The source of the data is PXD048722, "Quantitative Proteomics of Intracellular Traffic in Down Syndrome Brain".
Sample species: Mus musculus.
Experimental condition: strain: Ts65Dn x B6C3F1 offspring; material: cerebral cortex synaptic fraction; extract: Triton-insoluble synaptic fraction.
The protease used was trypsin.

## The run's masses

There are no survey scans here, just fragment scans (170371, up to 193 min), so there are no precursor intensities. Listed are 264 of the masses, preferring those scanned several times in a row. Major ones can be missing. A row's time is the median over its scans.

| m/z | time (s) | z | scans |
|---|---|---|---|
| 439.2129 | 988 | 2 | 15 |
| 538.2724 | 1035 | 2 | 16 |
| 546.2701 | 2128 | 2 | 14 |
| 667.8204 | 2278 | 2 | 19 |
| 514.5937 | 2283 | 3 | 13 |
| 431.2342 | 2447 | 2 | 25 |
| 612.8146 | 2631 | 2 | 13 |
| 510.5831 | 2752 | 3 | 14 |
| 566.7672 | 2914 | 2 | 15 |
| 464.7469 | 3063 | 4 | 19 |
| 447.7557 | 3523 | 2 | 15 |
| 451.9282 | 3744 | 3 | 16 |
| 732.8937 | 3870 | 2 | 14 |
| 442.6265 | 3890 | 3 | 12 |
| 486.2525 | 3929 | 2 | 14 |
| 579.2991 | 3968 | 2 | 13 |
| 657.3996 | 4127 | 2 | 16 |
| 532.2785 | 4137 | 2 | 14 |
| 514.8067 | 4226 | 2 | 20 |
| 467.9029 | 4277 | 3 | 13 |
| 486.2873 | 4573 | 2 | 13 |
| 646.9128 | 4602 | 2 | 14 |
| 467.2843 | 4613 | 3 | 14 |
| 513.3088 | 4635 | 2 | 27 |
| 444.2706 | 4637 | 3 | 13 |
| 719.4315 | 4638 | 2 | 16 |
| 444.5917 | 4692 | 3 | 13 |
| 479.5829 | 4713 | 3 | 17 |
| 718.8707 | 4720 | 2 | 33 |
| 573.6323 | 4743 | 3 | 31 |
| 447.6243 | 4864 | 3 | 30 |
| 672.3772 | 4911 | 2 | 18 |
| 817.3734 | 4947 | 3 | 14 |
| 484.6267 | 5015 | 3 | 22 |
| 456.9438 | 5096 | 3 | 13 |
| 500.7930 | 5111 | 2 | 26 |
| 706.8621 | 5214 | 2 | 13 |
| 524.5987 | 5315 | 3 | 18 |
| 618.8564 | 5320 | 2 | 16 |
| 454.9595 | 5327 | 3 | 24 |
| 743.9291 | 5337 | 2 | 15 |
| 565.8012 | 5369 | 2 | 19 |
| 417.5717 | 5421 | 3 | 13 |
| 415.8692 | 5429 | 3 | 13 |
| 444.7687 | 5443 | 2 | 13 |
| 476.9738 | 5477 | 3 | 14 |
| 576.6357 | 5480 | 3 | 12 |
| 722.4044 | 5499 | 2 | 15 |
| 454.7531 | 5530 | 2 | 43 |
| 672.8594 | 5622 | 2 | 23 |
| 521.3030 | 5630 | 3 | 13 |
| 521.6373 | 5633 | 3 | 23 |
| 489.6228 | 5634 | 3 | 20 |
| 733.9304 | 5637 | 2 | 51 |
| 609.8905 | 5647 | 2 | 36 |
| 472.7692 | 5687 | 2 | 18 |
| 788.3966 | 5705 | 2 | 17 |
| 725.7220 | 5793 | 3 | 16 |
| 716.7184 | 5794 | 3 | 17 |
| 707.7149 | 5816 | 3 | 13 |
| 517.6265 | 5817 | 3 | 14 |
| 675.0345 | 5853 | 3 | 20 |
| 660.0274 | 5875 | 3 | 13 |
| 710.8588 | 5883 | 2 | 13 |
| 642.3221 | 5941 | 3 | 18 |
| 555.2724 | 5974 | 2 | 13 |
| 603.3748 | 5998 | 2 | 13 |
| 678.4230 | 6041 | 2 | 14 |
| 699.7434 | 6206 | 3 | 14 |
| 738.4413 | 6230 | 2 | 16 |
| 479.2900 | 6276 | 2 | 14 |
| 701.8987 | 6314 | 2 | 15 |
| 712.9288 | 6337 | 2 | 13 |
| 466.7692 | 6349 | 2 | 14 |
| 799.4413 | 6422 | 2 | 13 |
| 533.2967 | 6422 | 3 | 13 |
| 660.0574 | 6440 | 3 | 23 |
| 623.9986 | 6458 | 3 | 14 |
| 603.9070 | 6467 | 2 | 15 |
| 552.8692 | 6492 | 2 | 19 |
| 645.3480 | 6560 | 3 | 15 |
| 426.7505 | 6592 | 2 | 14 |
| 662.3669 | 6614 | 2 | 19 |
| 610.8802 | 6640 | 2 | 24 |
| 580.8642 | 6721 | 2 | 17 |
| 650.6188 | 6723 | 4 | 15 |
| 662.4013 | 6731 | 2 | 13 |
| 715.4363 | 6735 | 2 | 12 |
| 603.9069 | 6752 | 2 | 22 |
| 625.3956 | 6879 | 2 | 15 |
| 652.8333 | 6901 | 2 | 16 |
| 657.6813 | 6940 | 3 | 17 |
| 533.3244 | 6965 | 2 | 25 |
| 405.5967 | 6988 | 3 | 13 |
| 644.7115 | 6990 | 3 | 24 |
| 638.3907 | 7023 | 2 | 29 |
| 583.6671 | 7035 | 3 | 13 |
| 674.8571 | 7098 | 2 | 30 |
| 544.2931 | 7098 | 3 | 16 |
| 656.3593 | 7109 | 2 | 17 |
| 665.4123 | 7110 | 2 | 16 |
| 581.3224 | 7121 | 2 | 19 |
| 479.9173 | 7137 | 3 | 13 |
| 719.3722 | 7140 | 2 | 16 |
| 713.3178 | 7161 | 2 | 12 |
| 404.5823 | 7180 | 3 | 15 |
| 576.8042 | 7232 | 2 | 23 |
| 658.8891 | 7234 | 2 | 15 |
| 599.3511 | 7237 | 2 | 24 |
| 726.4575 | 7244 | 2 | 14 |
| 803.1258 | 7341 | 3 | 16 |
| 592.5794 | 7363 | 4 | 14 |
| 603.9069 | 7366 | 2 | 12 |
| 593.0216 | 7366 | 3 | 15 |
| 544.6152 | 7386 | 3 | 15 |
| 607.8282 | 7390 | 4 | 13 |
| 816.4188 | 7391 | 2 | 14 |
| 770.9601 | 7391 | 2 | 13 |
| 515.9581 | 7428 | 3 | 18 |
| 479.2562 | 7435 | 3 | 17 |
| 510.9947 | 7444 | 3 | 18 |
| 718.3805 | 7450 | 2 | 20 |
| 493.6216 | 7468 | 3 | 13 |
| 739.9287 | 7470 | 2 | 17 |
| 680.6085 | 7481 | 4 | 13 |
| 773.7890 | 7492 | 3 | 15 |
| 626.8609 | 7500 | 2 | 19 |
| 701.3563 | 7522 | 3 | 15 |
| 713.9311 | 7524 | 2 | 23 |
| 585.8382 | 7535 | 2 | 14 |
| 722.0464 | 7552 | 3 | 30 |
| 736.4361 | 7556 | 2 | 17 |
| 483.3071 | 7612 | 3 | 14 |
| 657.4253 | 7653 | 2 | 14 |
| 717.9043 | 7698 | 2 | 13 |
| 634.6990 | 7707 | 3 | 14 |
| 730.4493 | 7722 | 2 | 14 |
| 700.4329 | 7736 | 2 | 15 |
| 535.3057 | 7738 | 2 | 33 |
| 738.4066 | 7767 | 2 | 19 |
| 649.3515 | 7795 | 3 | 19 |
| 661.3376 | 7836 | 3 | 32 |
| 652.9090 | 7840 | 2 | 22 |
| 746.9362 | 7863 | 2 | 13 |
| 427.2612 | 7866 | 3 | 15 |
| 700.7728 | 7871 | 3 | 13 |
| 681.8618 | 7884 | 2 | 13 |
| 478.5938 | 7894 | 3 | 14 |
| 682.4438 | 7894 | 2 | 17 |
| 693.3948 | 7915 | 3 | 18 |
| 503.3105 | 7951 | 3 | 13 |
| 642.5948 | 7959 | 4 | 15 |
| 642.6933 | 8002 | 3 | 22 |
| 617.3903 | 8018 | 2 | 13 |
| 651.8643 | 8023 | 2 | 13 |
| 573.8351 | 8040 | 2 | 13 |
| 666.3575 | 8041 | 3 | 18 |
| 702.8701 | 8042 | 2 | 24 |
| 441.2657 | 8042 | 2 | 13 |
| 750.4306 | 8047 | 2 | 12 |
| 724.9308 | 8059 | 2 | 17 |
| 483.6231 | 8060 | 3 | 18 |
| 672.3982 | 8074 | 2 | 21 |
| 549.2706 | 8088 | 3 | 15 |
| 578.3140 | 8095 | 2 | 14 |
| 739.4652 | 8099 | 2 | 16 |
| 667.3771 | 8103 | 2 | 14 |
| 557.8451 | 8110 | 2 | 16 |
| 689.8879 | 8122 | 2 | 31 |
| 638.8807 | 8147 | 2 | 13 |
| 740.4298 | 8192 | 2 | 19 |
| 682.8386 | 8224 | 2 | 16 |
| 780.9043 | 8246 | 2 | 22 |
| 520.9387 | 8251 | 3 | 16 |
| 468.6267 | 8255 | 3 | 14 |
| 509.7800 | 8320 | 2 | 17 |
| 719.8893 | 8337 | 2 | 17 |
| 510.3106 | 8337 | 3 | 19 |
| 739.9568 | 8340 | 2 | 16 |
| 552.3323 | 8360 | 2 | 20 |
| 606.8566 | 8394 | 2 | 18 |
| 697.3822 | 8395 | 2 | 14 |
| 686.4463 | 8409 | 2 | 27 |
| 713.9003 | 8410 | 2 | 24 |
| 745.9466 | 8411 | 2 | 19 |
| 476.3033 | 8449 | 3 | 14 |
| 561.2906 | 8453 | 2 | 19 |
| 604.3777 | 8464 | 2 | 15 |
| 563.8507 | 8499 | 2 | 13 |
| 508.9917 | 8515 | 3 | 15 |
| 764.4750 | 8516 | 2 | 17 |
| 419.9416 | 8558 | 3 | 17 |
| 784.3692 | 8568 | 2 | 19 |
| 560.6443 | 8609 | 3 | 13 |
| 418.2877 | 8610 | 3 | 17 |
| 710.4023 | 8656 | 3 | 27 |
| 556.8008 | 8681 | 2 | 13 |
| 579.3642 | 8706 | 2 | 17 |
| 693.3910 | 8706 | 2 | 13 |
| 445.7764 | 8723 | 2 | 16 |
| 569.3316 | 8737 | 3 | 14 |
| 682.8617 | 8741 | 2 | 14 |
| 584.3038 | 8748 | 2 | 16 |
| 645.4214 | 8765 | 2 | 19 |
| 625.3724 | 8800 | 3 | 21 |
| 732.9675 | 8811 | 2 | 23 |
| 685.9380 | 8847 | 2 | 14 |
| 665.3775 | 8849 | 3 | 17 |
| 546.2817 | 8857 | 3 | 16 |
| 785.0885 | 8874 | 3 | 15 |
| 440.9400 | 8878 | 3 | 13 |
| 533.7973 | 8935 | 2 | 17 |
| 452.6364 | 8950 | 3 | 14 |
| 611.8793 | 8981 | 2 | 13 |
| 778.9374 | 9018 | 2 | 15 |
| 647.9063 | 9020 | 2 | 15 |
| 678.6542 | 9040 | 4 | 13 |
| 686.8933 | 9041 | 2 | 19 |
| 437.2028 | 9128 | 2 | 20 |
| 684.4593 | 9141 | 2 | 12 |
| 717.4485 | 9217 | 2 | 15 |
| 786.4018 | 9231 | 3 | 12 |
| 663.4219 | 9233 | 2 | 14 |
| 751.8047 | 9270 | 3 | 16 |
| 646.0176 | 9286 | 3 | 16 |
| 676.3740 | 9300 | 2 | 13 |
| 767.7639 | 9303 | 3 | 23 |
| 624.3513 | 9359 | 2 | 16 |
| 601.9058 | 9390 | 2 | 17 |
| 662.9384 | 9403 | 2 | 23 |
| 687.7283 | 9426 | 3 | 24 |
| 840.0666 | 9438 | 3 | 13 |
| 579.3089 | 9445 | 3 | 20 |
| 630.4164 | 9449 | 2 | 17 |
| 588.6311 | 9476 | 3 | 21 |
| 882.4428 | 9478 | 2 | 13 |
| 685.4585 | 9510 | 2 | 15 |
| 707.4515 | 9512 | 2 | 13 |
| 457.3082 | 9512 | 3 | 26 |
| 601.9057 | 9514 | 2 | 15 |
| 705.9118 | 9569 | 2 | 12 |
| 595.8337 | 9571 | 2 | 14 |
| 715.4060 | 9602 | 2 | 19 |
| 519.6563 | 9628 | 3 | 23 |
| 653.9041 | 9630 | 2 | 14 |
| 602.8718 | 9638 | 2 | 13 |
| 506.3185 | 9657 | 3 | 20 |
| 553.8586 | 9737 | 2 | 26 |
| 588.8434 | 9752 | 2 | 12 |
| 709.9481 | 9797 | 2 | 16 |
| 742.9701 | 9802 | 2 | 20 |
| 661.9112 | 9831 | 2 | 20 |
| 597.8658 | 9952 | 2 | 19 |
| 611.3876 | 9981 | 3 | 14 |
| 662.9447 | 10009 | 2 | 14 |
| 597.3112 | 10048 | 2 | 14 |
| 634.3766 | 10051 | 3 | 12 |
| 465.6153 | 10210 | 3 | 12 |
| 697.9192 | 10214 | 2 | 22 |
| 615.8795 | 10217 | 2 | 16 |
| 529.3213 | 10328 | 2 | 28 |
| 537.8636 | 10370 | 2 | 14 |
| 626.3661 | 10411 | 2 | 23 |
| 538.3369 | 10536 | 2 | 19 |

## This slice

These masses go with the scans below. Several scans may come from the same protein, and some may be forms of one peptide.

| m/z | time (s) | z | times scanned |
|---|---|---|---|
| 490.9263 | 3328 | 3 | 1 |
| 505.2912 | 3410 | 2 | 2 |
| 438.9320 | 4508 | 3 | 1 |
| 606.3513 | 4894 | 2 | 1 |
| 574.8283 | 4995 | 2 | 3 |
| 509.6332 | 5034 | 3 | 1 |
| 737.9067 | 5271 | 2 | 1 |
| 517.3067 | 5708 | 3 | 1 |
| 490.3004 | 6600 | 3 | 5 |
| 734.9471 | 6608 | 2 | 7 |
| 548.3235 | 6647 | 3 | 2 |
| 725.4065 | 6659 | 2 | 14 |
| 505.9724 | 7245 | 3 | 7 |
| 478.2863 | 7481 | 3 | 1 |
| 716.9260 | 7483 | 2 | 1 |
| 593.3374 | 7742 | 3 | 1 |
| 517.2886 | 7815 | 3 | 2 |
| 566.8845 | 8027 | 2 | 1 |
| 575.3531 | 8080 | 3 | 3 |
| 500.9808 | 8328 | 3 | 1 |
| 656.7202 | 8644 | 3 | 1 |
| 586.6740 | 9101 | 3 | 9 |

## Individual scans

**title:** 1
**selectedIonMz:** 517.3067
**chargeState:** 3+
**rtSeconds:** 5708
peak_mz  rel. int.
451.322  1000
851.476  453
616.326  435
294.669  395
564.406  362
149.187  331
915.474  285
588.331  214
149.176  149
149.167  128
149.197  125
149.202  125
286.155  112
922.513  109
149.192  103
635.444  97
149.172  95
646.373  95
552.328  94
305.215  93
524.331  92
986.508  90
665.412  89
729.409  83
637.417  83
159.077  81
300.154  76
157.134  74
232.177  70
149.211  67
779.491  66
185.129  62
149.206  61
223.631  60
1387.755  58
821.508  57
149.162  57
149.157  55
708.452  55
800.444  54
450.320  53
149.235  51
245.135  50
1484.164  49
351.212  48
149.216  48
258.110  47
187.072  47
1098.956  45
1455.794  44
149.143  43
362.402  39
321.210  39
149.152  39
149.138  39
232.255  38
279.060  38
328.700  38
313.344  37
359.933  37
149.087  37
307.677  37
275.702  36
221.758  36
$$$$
Peptide: VRM[Oxidation]NVLADALK[TMTpro]
Reliability: secure, 99%
Source protein: Small ribosomal subunit protein uS8 (Rps15a, P62245)
Peak assignments: 451.32 [y1], 851.48 [b8-CH4SO], 616.33 [b5], 564.41 [y2], 915.47 [b8], 588.33 [a5], 922.51 [b9-CH4SO], 635.44 [y3], 552.33 [b5-CH4SO], 305.22 [tag ion], 986.51 [b9], 665.41 [b6-CH4SO], 729.41 [b6], 300.15 [b5-NH3 2+], 821.51 [y5], 800.44 [b7], 258.11 [internal ADA]

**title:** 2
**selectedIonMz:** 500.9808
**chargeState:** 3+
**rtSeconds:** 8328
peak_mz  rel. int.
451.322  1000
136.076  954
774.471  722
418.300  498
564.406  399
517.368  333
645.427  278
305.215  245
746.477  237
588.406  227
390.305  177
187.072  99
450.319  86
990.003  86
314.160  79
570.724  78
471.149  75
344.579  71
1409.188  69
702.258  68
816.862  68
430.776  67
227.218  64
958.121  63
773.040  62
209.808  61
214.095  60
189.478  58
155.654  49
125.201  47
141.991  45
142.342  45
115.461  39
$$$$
Peptide: [TMTpro]-LVAGEYLK[TMTpro]
Reliability: secure, 99%
Source protein: PH and SEC7 domain-containing protein 1 (Psd, Q5DTT2)
Peak assignments: 451.32 [y1], 136.08 [immonium Y], 774.47 [b5], 418.30 [b1], 564.41 [y2], 517.37 [b2], 645.43 [b4], 305.22 [tag ion], 746.48 [a5], 588.41 [b3], 390.31 [a1], 187.07 [internal GE]

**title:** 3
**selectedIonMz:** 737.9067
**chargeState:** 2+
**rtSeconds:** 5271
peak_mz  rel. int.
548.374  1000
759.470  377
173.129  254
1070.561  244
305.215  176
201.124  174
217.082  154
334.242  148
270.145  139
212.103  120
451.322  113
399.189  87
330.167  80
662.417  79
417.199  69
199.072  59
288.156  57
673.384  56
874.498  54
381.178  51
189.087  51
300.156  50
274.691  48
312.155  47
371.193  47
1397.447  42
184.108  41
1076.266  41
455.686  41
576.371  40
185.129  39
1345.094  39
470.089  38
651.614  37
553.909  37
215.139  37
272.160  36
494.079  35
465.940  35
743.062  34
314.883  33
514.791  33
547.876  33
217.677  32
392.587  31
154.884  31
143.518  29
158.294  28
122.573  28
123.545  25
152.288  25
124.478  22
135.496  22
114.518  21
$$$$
Peptide: SLSELADPNPK[TMTpro]
Reliability: secure, 99%
Source protein: PH and SEC7 domain-containing protein 1 (Psd, Q5DTT2)
Peak assignments: 548.37 [y2], 759.47 [y4], 173.13 [a2], 305.22 [tag ion], 201.12 [b2], 217.08 [internal SE], 270.15 [b3-H2O], 212.10 [internal PN], 451.32 [y1], 399.19 [b4-H2O], 330.17 [internal LSE], 662.42 [y3], 417.20 [b4], 199.07 [internal SE-H2O], 288.16 [b3], 874.50 [y5], 189.09 [internal SE-CO], 300.16 [internal LAD], 312.16 [internal LSE-H2O], 184.11 [internal PN-CO], 185.13 [internal LA]

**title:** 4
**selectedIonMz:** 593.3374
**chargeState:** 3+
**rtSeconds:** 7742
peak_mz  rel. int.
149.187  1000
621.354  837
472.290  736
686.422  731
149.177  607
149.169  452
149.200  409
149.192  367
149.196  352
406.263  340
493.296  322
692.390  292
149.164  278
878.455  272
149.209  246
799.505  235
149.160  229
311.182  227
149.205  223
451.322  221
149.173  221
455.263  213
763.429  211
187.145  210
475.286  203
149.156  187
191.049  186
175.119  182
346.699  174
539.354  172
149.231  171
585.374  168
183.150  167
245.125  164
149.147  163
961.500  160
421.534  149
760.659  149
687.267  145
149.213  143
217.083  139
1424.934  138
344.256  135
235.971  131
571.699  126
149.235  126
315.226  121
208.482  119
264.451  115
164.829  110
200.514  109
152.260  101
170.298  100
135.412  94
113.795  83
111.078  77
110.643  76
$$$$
Peptide: [TMTpro]-TSQAADTLTIPLSR
Reliability: secure, 99%
Source protein: HECT domain E3 ubiquitin protein ligase 4 (Hectd4, E9Q2E4)
Peak assignments: 621.35 [b3], 472.29 [y4], 686.42 [y6], 406.26 [b1], 493.30 [b2], 692.39 [b4], 878.46 [b6], 799.51 [y7], 455.26 [y4-NH3], 763.43 [b5], 475.29 [b2-H2O], 175.12 [y1], 585.37 [y5], 245.13 [y2-NH3], 961.50 [b7-H2O]

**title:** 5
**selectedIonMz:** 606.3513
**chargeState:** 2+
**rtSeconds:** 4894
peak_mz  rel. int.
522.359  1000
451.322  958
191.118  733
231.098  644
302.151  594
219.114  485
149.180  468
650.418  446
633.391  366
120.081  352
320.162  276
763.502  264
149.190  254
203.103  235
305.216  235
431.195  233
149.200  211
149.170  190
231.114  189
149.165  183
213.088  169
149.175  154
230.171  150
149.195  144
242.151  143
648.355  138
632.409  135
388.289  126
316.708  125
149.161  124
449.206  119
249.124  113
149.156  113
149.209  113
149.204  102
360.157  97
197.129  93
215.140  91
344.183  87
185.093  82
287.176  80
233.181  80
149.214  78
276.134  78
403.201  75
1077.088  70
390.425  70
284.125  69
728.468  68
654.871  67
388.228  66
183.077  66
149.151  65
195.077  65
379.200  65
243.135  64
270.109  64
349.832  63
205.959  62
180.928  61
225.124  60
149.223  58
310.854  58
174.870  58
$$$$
Peptide: AFTELQAK[TMTpro]
Reliability: secure, 99%
Source protein: Prefoldin subunit 1 (Pfdn1, Q9CWM4)
Peak assignments: 522.36 [y2], 451.32 [y1], 191.12 [a2], 231.10 [internal TE], 302.15 [b3-H2O], 219.11 [b2], 650.42 [y3], 633.39 [y3-NH3], 120.08 [immonium F], 320.16 [b3], 763.50 [y4], 203.10 [internal TE-CO], 305.22 [tag ion], 431.20 [b4-H2O], 231.11 [internal FT-H2O], 213.09 [internal TE-H2O], 242.15 [internal LQ], 632.41 [y3-H2O], 449.21 [b4], 249.12 [internal FT], 215.14 [internal EL-CO], 344.18 [internal TEL], 243.14 [internal EL], 225.12 [internal EL-H2O]

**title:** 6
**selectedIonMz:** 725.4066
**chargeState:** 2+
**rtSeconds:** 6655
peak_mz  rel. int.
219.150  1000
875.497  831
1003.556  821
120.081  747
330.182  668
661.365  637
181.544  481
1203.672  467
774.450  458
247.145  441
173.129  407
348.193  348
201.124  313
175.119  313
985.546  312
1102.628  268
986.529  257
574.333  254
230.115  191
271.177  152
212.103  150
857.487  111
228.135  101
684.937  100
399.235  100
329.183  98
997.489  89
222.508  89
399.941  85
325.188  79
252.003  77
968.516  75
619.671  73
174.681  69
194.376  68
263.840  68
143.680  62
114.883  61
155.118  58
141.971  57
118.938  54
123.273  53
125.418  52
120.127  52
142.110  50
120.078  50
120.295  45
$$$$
Peptide: unidentified

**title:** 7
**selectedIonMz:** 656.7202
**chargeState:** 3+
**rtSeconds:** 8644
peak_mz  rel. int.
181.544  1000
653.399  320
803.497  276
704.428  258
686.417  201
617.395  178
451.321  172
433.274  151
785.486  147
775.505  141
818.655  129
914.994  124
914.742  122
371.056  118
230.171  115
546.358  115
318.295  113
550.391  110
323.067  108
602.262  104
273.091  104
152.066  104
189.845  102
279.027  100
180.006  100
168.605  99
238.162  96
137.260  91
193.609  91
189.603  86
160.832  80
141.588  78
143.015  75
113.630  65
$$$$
Peptide: [TMTpro]-QLASVPSSQLCVK[TMTpro]
Reliability: secure, 99%
Source protein: HECT domain E3 ubiquitin protein ligase 4 (Hectd4, E9Q2E4)
Peak assignments: 653.40 [y3], 803.50 [b5], 704.43 [b4], 686.42 [b4-H2O], 617.40 [b3], 451.32 [y1], 433.27 [b1], 785.49 [b5-H2O], 775.51 [a5], 546.36 [b2], 550.39 [y2]

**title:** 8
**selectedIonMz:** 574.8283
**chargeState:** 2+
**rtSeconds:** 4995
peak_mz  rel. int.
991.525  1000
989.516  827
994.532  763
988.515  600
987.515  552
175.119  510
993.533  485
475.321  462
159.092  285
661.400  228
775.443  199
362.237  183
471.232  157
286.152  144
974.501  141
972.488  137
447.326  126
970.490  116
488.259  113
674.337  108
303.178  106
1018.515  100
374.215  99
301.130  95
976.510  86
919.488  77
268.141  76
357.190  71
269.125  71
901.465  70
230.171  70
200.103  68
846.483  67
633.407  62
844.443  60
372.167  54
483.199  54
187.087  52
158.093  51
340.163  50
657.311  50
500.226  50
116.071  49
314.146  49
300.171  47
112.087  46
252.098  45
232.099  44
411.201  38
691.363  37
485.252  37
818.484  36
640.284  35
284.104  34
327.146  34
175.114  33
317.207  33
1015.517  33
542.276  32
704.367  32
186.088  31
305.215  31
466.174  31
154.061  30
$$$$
Peptide: [TMTpro]-GLWNAQR
Reliability: secure, 99%
Source protein: HECT domain E3 ubiquitin protein ligase 4 (Hectd4, E9Q2E4)
Peak assignments: 175.12 [y1], 475.32 [b2], 159.09 [immonium W], 661.40 [b3], 775.44 [b4], 362.24 [b1], 471.23 [y4-NH3], 286.15 [y2-NH3], 447.33 [a2], 488.26 [y4], 674.34 [y5], 303.18 [y2], 374.22 [y3], 357.19 [y3-NH3], 846.48 [b5], 633.41 [a3], 372.17 [internal WNA], 158.09 [y1-NH3], 657.31 [y5-NH3], 500.23 [internal WNAQ], 314.15 [internal NAQ], 112.09 [immonium R-NH3], 485.25 [internal LWNA], 818.48 [a5], 305.22 [tag ion]

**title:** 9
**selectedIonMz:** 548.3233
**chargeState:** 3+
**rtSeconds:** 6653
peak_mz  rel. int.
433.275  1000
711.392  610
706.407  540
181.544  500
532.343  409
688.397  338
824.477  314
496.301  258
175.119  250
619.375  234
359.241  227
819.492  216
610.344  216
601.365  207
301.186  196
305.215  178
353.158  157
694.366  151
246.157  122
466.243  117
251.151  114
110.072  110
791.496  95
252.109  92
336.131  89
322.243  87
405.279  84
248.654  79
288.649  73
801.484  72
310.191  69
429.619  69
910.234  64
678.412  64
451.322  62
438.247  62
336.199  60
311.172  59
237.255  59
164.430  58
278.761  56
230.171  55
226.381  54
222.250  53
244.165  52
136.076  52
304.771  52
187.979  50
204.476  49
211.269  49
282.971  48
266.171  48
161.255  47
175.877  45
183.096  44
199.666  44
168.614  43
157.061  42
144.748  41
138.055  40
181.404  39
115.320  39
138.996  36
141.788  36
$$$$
Peptide: [TMTpro]-QVSSLLTNHLAR
Reliability: secure, 99%
Source protein: HECT domain E3 ubiquitin protein ligase 4 (Hectd4, E9Q2E4)
Peak assignments: 433.28 [b1], 711.39 [y6], 706.41 [b4], 532.34 [b2], 688.40 [b4-H2O], 824.48 [y7], 496.30 [y4], 175.12 [y1], 619.38 [b3], 359.24 [y3], 819.49 [b5], 610.34 [y5], 601.37 [b3-H2O], 305.22 [tag ion], 353.16 [internal TNH], 694.37 [y6-NH3], 246.16 [y2], 466.24 [internal LTNH], 251.15 [internal HL], 110.07 [immonium H], 791.50 [a5], 252.11 [internal NH], 405.28 [a1], 248.65 [y4 2+], 801.48 [b5-H2O], 678.41 [a4]

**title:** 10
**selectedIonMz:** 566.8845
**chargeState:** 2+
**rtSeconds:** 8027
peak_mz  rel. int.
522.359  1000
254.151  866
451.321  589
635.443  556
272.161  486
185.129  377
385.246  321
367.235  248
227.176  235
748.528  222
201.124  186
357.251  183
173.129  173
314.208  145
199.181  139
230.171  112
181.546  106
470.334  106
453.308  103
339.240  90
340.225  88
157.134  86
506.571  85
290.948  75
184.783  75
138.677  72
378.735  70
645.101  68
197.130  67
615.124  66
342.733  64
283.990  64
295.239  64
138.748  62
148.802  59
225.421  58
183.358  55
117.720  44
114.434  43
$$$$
Peptide: IASLLLAK[TMTpro]
Reliability: secure, 99%
Source protein: HECT domain E3 ubiquitin protein ligase 4 (Hectd4, E9Q2E4)
Peak assignments: 522.36 [y2], 254.15 [b3-H2O], 451.32 [y1], 635.44 [y3], 272.16 [b3], 185.13 [b2], 385.25 [b4], 367.24 [b4-H2O], 227.18 [internal LL], 748.53 [y4], 201.12 [internal SL], 357.25 [a4], 173.13 [internal SL-CO], 314.21 [internal SLL], 199.18 [internal LL-CO], 157.13 [a2]

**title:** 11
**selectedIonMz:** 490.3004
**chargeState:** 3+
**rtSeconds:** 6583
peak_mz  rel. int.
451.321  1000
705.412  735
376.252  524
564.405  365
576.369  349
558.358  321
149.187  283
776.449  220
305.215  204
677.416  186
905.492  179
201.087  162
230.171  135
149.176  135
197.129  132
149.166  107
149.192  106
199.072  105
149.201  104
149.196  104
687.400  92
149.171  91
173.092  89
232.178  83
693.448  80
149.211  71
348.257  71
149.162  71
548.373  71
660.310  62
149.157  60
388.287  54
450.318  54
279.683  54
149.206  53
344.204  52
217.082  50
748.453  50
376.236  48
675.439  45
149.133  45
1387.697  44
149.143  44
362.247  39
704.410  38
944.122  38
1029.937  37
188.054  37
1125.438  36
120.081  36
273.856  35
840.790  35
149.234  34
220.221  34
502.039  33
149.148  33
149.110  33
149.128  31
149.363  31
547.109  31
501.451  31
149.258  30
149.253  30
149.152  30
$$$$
Peptide: [TMTpro]-ALSEAELK[TMTpro]
Reliability: secure, 99%
Source protein: PH and SEC7 domain-containing protein 1 (Psd, Q5DTT2)
Peak assignments: 451.32 [y1], 705.41 [b4], 376.25 [b1], 564.41 [y2], 576.37 [b3], 558.36 [b3-H2O], 776.45 [b5], 305.22 [tag ion], 677.42 [a4], 905.49 [b6], 201.09 [internal EA], 199.07 [internal SE-H2O], 687.40 [b4-H2O], 173.09 [internal EA-CO], 693.45 [y3], 348.26 [a1], 548.37 [a3], 217.08 [internal SE], 748.45 [a5], 675.44 [y3-H2O]

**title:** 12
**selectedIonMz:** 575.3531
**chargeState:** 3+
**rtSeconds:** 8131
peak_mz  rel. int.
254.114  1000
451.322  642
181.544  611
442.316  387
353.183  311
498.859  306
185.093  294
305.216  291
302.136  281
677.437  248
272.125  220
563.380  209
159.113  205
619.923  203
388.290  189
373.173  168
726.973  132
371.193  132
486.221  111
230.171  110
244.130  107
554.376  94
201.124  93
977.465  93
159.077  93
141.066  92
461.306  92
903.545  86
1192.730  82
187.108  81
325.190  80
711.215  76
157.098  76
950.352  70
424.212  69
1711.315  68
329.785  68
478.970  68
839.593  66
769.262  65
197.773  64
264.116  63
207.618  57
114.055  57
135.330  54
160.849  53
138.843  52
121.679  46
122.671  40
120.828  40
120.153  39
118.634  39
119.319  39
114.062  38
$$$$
Peptide: [Acetyl]-AASVDLELK[TMTpro]K[TMTpro]
Reliability: secure, 99%
Source protein: Prefoldin subunit 1 (Pfdn1, Q9CWM4)
Peak assignments: 254.11 [b3-H2O], 451.32 [y1], 442.32 [y2 2+], 353.18 [b4-H2O], 498.86 [y3 2+], 185.09 [b2], 305.22 [tag ion], 302.14 [internal SVD], 677.44 [y6 2+], 272.13 [b3], 563.38 [y4 2+], 159.11 [internal SV-CO], 619.92 [y5 2+], 373.17 [internal ASVD], 726.97 [y7 2+], 371.19 [b4], 486.22 [b5], 244.13 [a3], 554.38 [y4-H2O 2+], 159.08 [internal AS], 141.07 [internal AS-H2O], 187.11 [internal SV], 157.10 [a2], 114.06 [b1]

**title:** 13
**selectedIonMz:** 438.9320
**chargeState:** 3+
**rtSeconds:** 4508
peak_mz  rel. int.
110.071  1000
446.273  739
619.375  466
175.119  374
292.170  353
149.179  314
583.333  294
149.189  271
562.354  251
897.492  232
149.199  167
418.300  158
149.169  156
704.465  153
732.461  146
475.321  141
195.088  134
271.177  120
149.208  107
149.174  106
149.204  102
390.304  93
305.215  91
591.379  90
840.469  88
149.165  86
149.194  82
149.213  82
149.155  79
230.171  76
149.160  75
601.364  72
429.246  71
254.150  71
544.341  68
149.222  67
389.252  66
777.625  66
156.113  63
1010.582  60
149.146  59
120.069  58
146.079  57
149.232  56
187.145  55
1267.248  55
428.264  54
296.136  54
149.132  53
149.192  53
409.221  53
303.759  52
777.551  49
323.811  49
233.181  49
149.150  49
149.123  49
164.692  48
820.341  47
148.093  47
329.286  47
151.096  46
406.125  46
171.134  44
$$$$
Peptide: [TMTpro]-LGSGLHGTLR
Reliability: secure, 99%
Source protein: HECT domain E3 ubiquitin protein ligase 4 (Hectd4, E9Q2E4)
Peak assignments: 110.07 [immonium H], 446.27 [y4], 619.38 [b4], 175.12 [y1], 292.17 [y5 2+], 583.33 [y5], 562.35 [b3], 897.49 [y9], 418.30 [b1], 704.47 [a5], 732.46 [b5], 475.32 [b2], 195.09 [internal HG], 271.18 [y2-NH3], 390.30 [a1], 305.22 [tag ion], 591.38 [a4], 840.47 [y8], 601.36 [b4-H2O], 429.25 [y4-NH3], 544.34 [b3-H2O], 389.25 [y3], 428.26 [y4-H2O], 296.14 [internal HGT], 409.22 [internal LHGT]

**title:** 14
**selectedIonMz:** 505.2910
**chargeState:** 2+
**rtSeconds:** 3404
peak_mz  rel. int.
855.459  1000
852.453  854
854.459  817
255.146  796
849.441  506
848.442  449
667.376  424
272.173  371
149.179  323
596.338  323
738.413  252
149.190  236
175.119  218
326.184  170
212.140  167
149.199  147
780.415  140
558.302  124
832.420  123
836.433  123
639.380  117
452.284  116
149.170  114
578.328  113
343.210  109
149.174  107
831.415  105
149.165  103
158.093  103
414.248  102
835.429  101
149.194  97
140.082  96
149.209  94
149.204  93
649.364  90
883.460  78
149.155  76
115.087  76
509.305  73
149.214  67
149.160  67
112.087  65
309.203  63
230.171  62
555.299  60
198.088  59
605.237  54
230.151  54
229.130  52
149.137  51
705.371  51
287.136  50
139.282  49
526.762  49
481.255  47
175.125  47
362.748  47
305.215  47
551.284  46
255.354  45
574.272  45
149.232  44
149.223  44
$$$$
Peptide: [TMTpro]-FGSAAPR
Reliability: secure, 99%
Source protein: Metabotropic glutamate receptor 2 (Grm2, Q14BI2)
Peak assignments: 255.15 [y2-NH3], 667.38 [b4], 272.17 [y2], 596.34 [b3], 738.41 [b5], 175.12 [y1], 326.18 [y3-NH3], 558.30 [y6], 639.38 [a4], 452.28 [b1], 578.33 [b3-H2O], 343.21 [y3], 158.09 [y1-NH3], 414.25 [y4], 649.36 [b4-H2O], 509.31 [b2], 112.09 [immonium R-NH3], 287.14 [internal GSAA], 305.22 [tag ion]

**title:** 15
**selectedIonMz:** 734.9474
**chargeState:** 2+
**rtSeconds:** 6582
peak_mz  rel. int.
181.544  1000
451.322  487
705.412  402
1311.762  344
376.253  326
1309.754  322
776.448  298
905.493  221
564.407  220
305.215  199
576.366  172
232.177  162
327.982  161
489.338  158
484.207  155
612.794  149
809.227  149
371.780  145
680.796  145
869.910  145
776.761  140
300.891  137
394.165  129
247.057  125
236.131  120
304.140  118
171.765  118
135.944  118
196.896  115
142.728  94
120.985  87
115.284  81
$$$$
The same neutral mass as scan 11, at another charge and at about the same time. Shared peaks include that scan's b1, b3, b4, b5, b6, y1 and y2.
Peptide: [TMTpro]-ALSEAELK[TMTpro]
Reliability: secure, 99%
Source protein: PH and SEC7 domain-containing protein 1 (Psd, Q5DTT2)
Peak assignments: 451.32 [y1], 705.41 [b4], 376.25 [b1], 776.45 [b5], 905.49 [b6], 564.41 [y2], 305.22 [tag ion], 576.37 [b3], 489.34 [b2]

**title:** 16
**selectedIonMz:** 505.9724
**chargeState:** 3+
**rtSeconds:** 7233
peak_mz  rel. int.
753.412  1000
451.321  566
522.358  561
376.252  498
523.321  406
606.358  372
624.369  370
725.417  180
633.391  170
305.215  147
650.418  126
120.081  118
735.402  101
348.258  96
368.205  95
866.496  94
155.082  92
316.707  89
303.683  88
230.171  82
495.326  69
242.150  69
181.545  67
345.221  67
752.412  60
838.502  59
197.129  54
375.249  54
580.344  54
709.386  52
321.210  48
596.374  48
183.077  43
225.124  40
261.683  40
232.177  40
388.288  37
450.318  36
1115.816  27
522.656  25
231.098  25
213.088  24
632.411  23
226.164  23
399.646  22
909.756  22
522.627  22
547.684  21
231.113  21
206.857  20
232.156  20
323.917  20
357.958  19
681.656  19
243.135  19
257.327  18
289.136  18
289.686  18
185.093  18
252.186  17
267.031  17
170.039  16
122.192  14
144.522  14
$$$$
Relative to scan 5, the neutral mass is about 304.21 Da heavier. Shared peaks include scan 5's y1, y2 and y3. Shifted by that mass: scan 5's b2 to 523.32, b3 to 624.37, b4 to 753.41.
Peptide: [TMTpro]-AFTELQAK[TMTpro]
Reliability: secure, 99%
Source protein: Prefoldin subunit 1 (Pfdn1, Q9CWM4)
Peak assignments: 753.41 [b4], 451.32 [y1], 522.36 [y2], 376.25 [b1], 523.32 [b2], 606.36 [b3-H2O], 624.37 [b3], 725.42 [a4], 633.39 [y3-NH3], 305.22 [tag ion], 650.42 [y3], 120.08 [immonium F], 735.40 [b4-H2O], 348.26 [a1], 866.50 [b5], 495.33 [a2], 242.15 [internal LQ], 838.50 [a5], 596.37 [a3], 225.12 [internal EL-H2O], 261.68 [y2 2+], 231.10 [internal TE], 213.09 [internal TE-H2O], 632.41 [y3-H2O], 226.16 [y1 2+], 243.14 [internal EL]

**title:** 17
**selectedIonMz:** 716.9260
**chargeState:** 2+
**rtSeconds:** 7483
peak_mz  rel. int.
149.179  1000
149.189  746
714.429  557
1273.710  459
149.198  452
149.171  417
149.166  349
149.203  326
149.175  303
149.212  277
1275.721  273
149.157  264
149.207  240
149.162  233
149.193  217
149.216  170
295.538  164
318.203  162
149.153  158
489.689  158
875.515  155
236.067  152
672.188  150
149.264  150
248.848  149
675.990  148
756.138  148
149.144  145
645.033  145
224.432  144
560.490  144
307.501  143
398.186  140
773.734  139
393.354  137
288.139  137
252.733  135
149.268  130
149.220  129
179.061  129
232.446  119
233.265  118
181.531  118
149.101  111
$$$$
Peptide: [TMTpro]-SIVDVGLAQAR
Reliability: uncertain, 60%
Source protein: SPRY domain containing 3 (Spryd3, E9Q9B3), if the peptide is right
Peak assignments: 714.43 [y7], 875.52 [b6]

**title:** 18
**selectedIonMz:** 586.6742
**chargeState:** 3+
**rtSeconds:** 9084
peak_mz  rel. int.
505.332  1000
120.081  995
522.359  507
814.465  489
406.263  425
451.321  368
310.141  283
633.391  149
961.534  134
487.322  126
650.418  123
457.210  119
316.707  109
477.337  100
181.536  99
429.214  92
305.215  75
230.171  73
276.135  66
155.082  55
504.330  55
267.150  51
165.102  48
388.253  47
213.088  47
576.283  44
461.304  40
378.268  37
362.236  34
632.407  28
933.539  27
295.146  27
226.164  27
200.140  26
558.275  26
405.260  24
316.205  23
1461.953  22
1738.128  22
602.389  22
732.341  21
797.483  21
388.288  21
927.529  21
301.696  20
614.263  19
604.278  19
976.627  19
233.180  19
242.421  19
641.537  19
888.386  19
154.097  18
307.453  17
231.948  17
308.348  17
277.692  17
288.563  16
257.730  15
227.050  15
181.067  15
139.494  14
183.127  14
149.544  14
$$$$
Peptide: [TMTpro]-TVPPDFFQAK[TMTpro]
Reliability: secure, 99%
Source protein: Metabotropic glutamate receptor 2 (Grm2, Q14BI2)
Peak assignments: 505.33 [b2], 120.08 [immonium F], 522.36 [y2], 814.47 [b5], 406.26 [b1], 451.32 [y1], 310.14 [internal PPD], 633.39 [y3-NH3], 961.53 [b6], 487.32 [b2-H2O], 650.42 [y3], 457.21 [internal PPDF], 477.34 [a2], 305.22 [tag ion], 276.14 [internal FQ], 267.15 [internal FF-CO], 213.09 [internal PD], 378.27 [a1], 632.41 [y3-H2O], 933.54 [a6], 295.15 [internal FF], 226.16 [y1 2+], 602.39 [b3], 732.34 [internal PPDFFQ], 797.48 [y4], 927.53 [y5-NH3], 604.28 [internal PPDFF]

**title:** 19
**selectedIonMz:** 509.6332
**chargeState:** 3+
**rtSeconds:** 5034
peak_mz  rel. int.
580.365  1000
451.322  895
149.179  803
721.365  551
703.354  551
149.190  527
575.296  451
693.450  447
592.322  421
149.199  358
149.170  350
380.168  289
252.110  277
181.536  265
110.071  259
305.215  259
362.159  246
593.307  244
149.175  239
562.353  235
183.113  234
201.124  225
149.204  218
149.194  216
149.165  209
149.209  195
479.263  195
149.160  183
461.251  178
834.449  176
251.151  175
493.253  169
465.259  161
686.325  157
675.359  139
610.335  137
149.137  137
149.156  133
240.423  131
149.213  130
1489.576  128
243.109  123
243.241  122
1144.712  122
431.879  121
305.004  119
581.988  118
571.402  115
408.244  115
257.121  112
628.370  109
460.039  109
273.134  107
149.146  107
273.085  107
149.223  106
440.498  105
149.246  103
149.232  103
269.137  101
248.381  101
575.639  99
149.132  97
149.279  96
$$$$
Peptide: EVIHNQLLEK[TMTpro]
Reliability: secure, 99%
Source protein: Prefoldin subunit 1 (Pfdn1, Q9CWM4)
Peak assignments: 580.37 [y2], 451.32 [y1], 721.37 [b6], 703.35 [b6-H2O], 575.30 [b5-H2O], 693.45 [y3], 380.17 [internal HNQ], 110.07 [immonium H], 305.22 [tag ion], 593.31 [b5], 562.35 [y2-H2O], 201.12 [a2], 479.26 [b4], 461.25 [b4-H2O], 834.45 [b7], 493.25 [internal IHNQ]

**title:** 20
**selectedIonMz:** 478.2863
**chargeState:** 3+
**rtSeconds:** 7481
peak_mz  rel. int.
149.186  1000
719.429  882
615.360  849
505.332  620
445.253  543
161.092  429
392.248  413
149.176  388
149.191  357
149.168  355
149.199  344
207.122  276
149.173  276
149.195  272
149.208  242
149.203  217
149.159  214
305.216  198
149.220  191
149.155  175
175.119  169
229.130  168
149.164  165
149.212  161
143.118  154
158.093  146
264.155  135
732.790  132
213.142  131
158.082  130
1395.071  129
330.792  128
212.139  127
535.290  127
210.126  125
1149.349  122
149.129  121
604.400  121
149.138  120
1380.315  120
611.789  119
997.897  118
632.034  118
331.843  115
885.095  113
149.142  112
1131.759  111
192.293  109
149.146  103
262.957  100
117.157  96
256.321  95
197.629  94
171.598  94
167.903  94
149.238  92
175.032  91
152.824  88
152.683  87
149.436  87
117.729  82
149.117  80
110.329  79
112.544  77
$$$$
Peptide: [TMTpro]-SIVDVGLAQAR
Reliability: secure, 99%
Source protein: SPRY domain containing 3 (Spryd3, E9Q9B3)
Peak assignments: 719.43 [b4], 615.36 [y6], 505.33 [b2], 445.25 [y4], 392.25 [b1], 305.22 [tag ion], 175.12 [y1], 229.13 [y2-NH3], 158.09 [y1-NH3], 604.40 [b3]

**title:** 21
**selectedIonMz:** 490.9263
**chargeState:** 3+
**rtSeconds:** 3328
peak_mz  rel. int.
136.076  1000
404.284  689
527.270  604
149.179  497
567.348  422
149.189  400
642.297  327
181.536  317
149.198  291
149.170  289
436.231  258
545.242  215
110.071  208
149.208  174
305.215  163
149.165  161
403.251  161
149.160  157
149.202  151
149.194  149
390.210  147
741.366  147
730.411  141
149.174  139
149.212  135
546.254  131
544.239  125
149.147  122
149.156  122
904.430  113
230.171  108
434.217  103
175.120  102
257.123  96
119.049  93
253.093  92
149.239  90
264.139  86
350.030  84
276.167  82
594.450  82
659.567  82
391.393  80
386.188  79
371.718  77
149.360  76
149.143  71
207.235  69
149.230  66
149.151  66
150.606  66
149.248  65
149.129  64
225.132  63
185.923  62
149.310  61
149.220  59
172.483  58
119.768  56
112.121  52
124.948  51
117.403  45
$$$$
Peptide: [TMTpro]-VYYVDHNTR
Reliability: secure, 99%
Source protein: NEDD4-like E3 ubiquitin-protein ligase WWP1 (Wwp1, Q8BZZ3)
Peak assignments: 136.08 [immonium Y], 404.28 [b1], 527.27 [y4], 567.35 [b2], 642.30 [y5], 110.07 [immonium H], 305.22 [tag ion], 390.21 [y3], 741.37 [y6], 730.41 [b3], 904.43 [y7], 175.12 [y1], 264.14 [y4 2+], 276.17 [y2]

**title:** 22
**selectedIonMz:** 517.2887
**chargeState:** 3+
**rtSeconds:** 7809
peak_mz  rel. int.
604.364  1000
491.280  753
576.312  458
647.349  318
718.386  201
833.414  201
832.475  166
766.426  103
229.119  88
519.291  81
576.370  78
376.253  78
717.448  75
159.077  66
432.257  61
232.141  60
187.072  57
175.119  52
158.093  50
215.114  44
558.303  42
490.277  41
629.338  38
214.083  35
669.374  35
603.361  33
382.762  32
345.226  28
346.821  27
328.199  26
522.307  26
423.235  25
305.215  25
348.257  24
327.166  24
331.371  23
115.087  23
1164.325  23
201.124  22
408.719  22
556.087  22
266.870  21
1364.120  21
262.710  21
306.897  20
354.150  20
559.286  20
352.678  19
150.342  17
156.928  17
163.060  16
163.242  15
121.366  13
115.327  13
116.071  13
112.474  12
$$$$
Peptide: [TMTpro]-ADLIDAAGSSLGR
Reliability: secure, 99%
Source protein: HECT domain E3 ubiquitin protein ligase 4 (Hectd4, E9Q2E4)
Peak assignments: 604.36 [b3], 491.28 [b2], 576.31 [y6], 647.35 [y7], 718.39 [y8], 833.41 [y9], 832.48 [b5], 229.12 [internal DL], 519.29 [y5], 576.37 [a3], 376.25 [b1], 717.45 [b4], 159.08 [internal DA-CO], 432.26 [y4], 232.14 [y2], 187.07 [internal DA], 175.12 [y1], 158.09 [y1-NH3], 215.11 [y2-NH3], 558.30 [y6-H2O], 629.34 [y7-H2O], 345.23 [y3], 328.20 [y3-NH3], 305.22 [tag ion], 348.26 [a1], 201.12 [internal SL], 559.29 [y6-NH3]

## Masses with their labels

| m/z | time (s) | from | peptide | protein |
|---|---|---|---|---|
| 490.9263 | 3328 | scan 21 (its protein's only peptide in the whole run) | [TMTpro]-VYYVDHNTR | Wwp1 (rests on one peptide) |
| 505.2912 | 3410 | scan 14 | [TMTpro]-FGSAAPR | Grm2 |
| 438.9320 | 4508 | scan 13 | [TMTpro]-LGSGLHGTLR | Hectd4 |
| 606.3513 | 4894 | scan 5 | AFTELQAK[TMTpro] | Pfdn1 |
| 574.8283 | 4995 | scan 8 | [TMTpro]-GLWNAQR | Hectd4 |
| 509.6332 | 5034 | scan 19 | EVIHNQLLEK[TMTpro] | Pfdn1 |
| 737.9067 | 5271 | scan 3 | SLSELADPNPK[TMTpro] | Psd |
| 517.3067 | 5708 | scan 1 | VRM[Oxidation]NVLADALK[TMTpro] | Rps15a |
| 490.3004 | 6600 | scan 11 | [TMTpro]-ALSEAELK[TMTpro] | Psd |
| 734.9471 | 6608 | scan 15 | [TMTpro]-ALSEAELK[TMTpro] | Psd |
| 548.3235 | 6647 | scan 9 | [TMTpro]-QVSSLLTNHLAR | Hectd4 |
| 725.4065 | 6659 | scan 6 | unknown | - |
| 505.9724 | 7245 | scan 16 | [TMTpro]-AFTELQAK[TMTpro] | Pfdn1 |
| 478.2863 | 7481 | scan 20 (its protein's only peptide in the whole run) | [TMTpro]-SIVDVGLAQAR | Spryd3 (rests on one peptide) |
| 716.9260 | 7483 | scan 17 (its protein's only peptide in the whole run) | [TMTpro]-SIVDVGLAQAR (uncertain) | Spryd3, if the peptide is right (rests on one peptide) |
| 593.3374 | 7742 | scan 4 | [TMTpro]-TSQAADTLTIPLSR | Hectd4 |
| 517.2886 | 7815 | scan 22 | [TMTpro]-ADLIDAAGSSLGR | Hectd4 |
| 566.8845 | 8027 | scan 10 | IASLLLAK[TMTpro] | Hectd4 |
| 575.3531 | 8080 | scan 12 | [Acetyl]-AASVDLELK[TMTpro]K[TMTpro] | Pfdn1 |
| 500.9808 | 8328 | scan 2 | [TMTpro]-LVAGEYLK[TMTpro] | Psd |
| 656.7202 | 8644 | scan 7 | [TMTpro]-QLASVPSSQLCVK[TMTpro] | Hectd4 |
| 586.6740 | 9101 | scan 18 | [TMTpro]-TVPPDFFQAK[TMTpro] | Grm2 |

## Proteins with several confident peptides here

- Scans 2, 3, 11 and 15: 3 peptides of PH and SEC7 domain-containing protein 1 (Psd, Q5DTT2). These scans cover residues 589-596, 720-730 and 807-814 of its 1024 residues.
- Scans 4, 7, 8, 9, 10, 13 and 22: 7 peptides of HECT domain E3 ubiquitin protein ligase 4 (Hectd4, E9Q2E4). These scans cover residues 102-108, 336-345, 584-596, 1778-1789, 1895-1902, 2209-2222 and 4035-4047 of its 4418 residues.
- Scans 5, 12, 16 and 19: 3 peptides of Prefoldin subunit 1 (Pfdn1, Q9CWM4). These scans cover residues 2-19 and 74-83 of its 122 residues.
- Scans 14 and 18: 2 peptides of Metabotropic glutamate receptor 2 (Grm2, Q14BI2). These scans cover residues 184-193 and 835-841 of its 872 residues.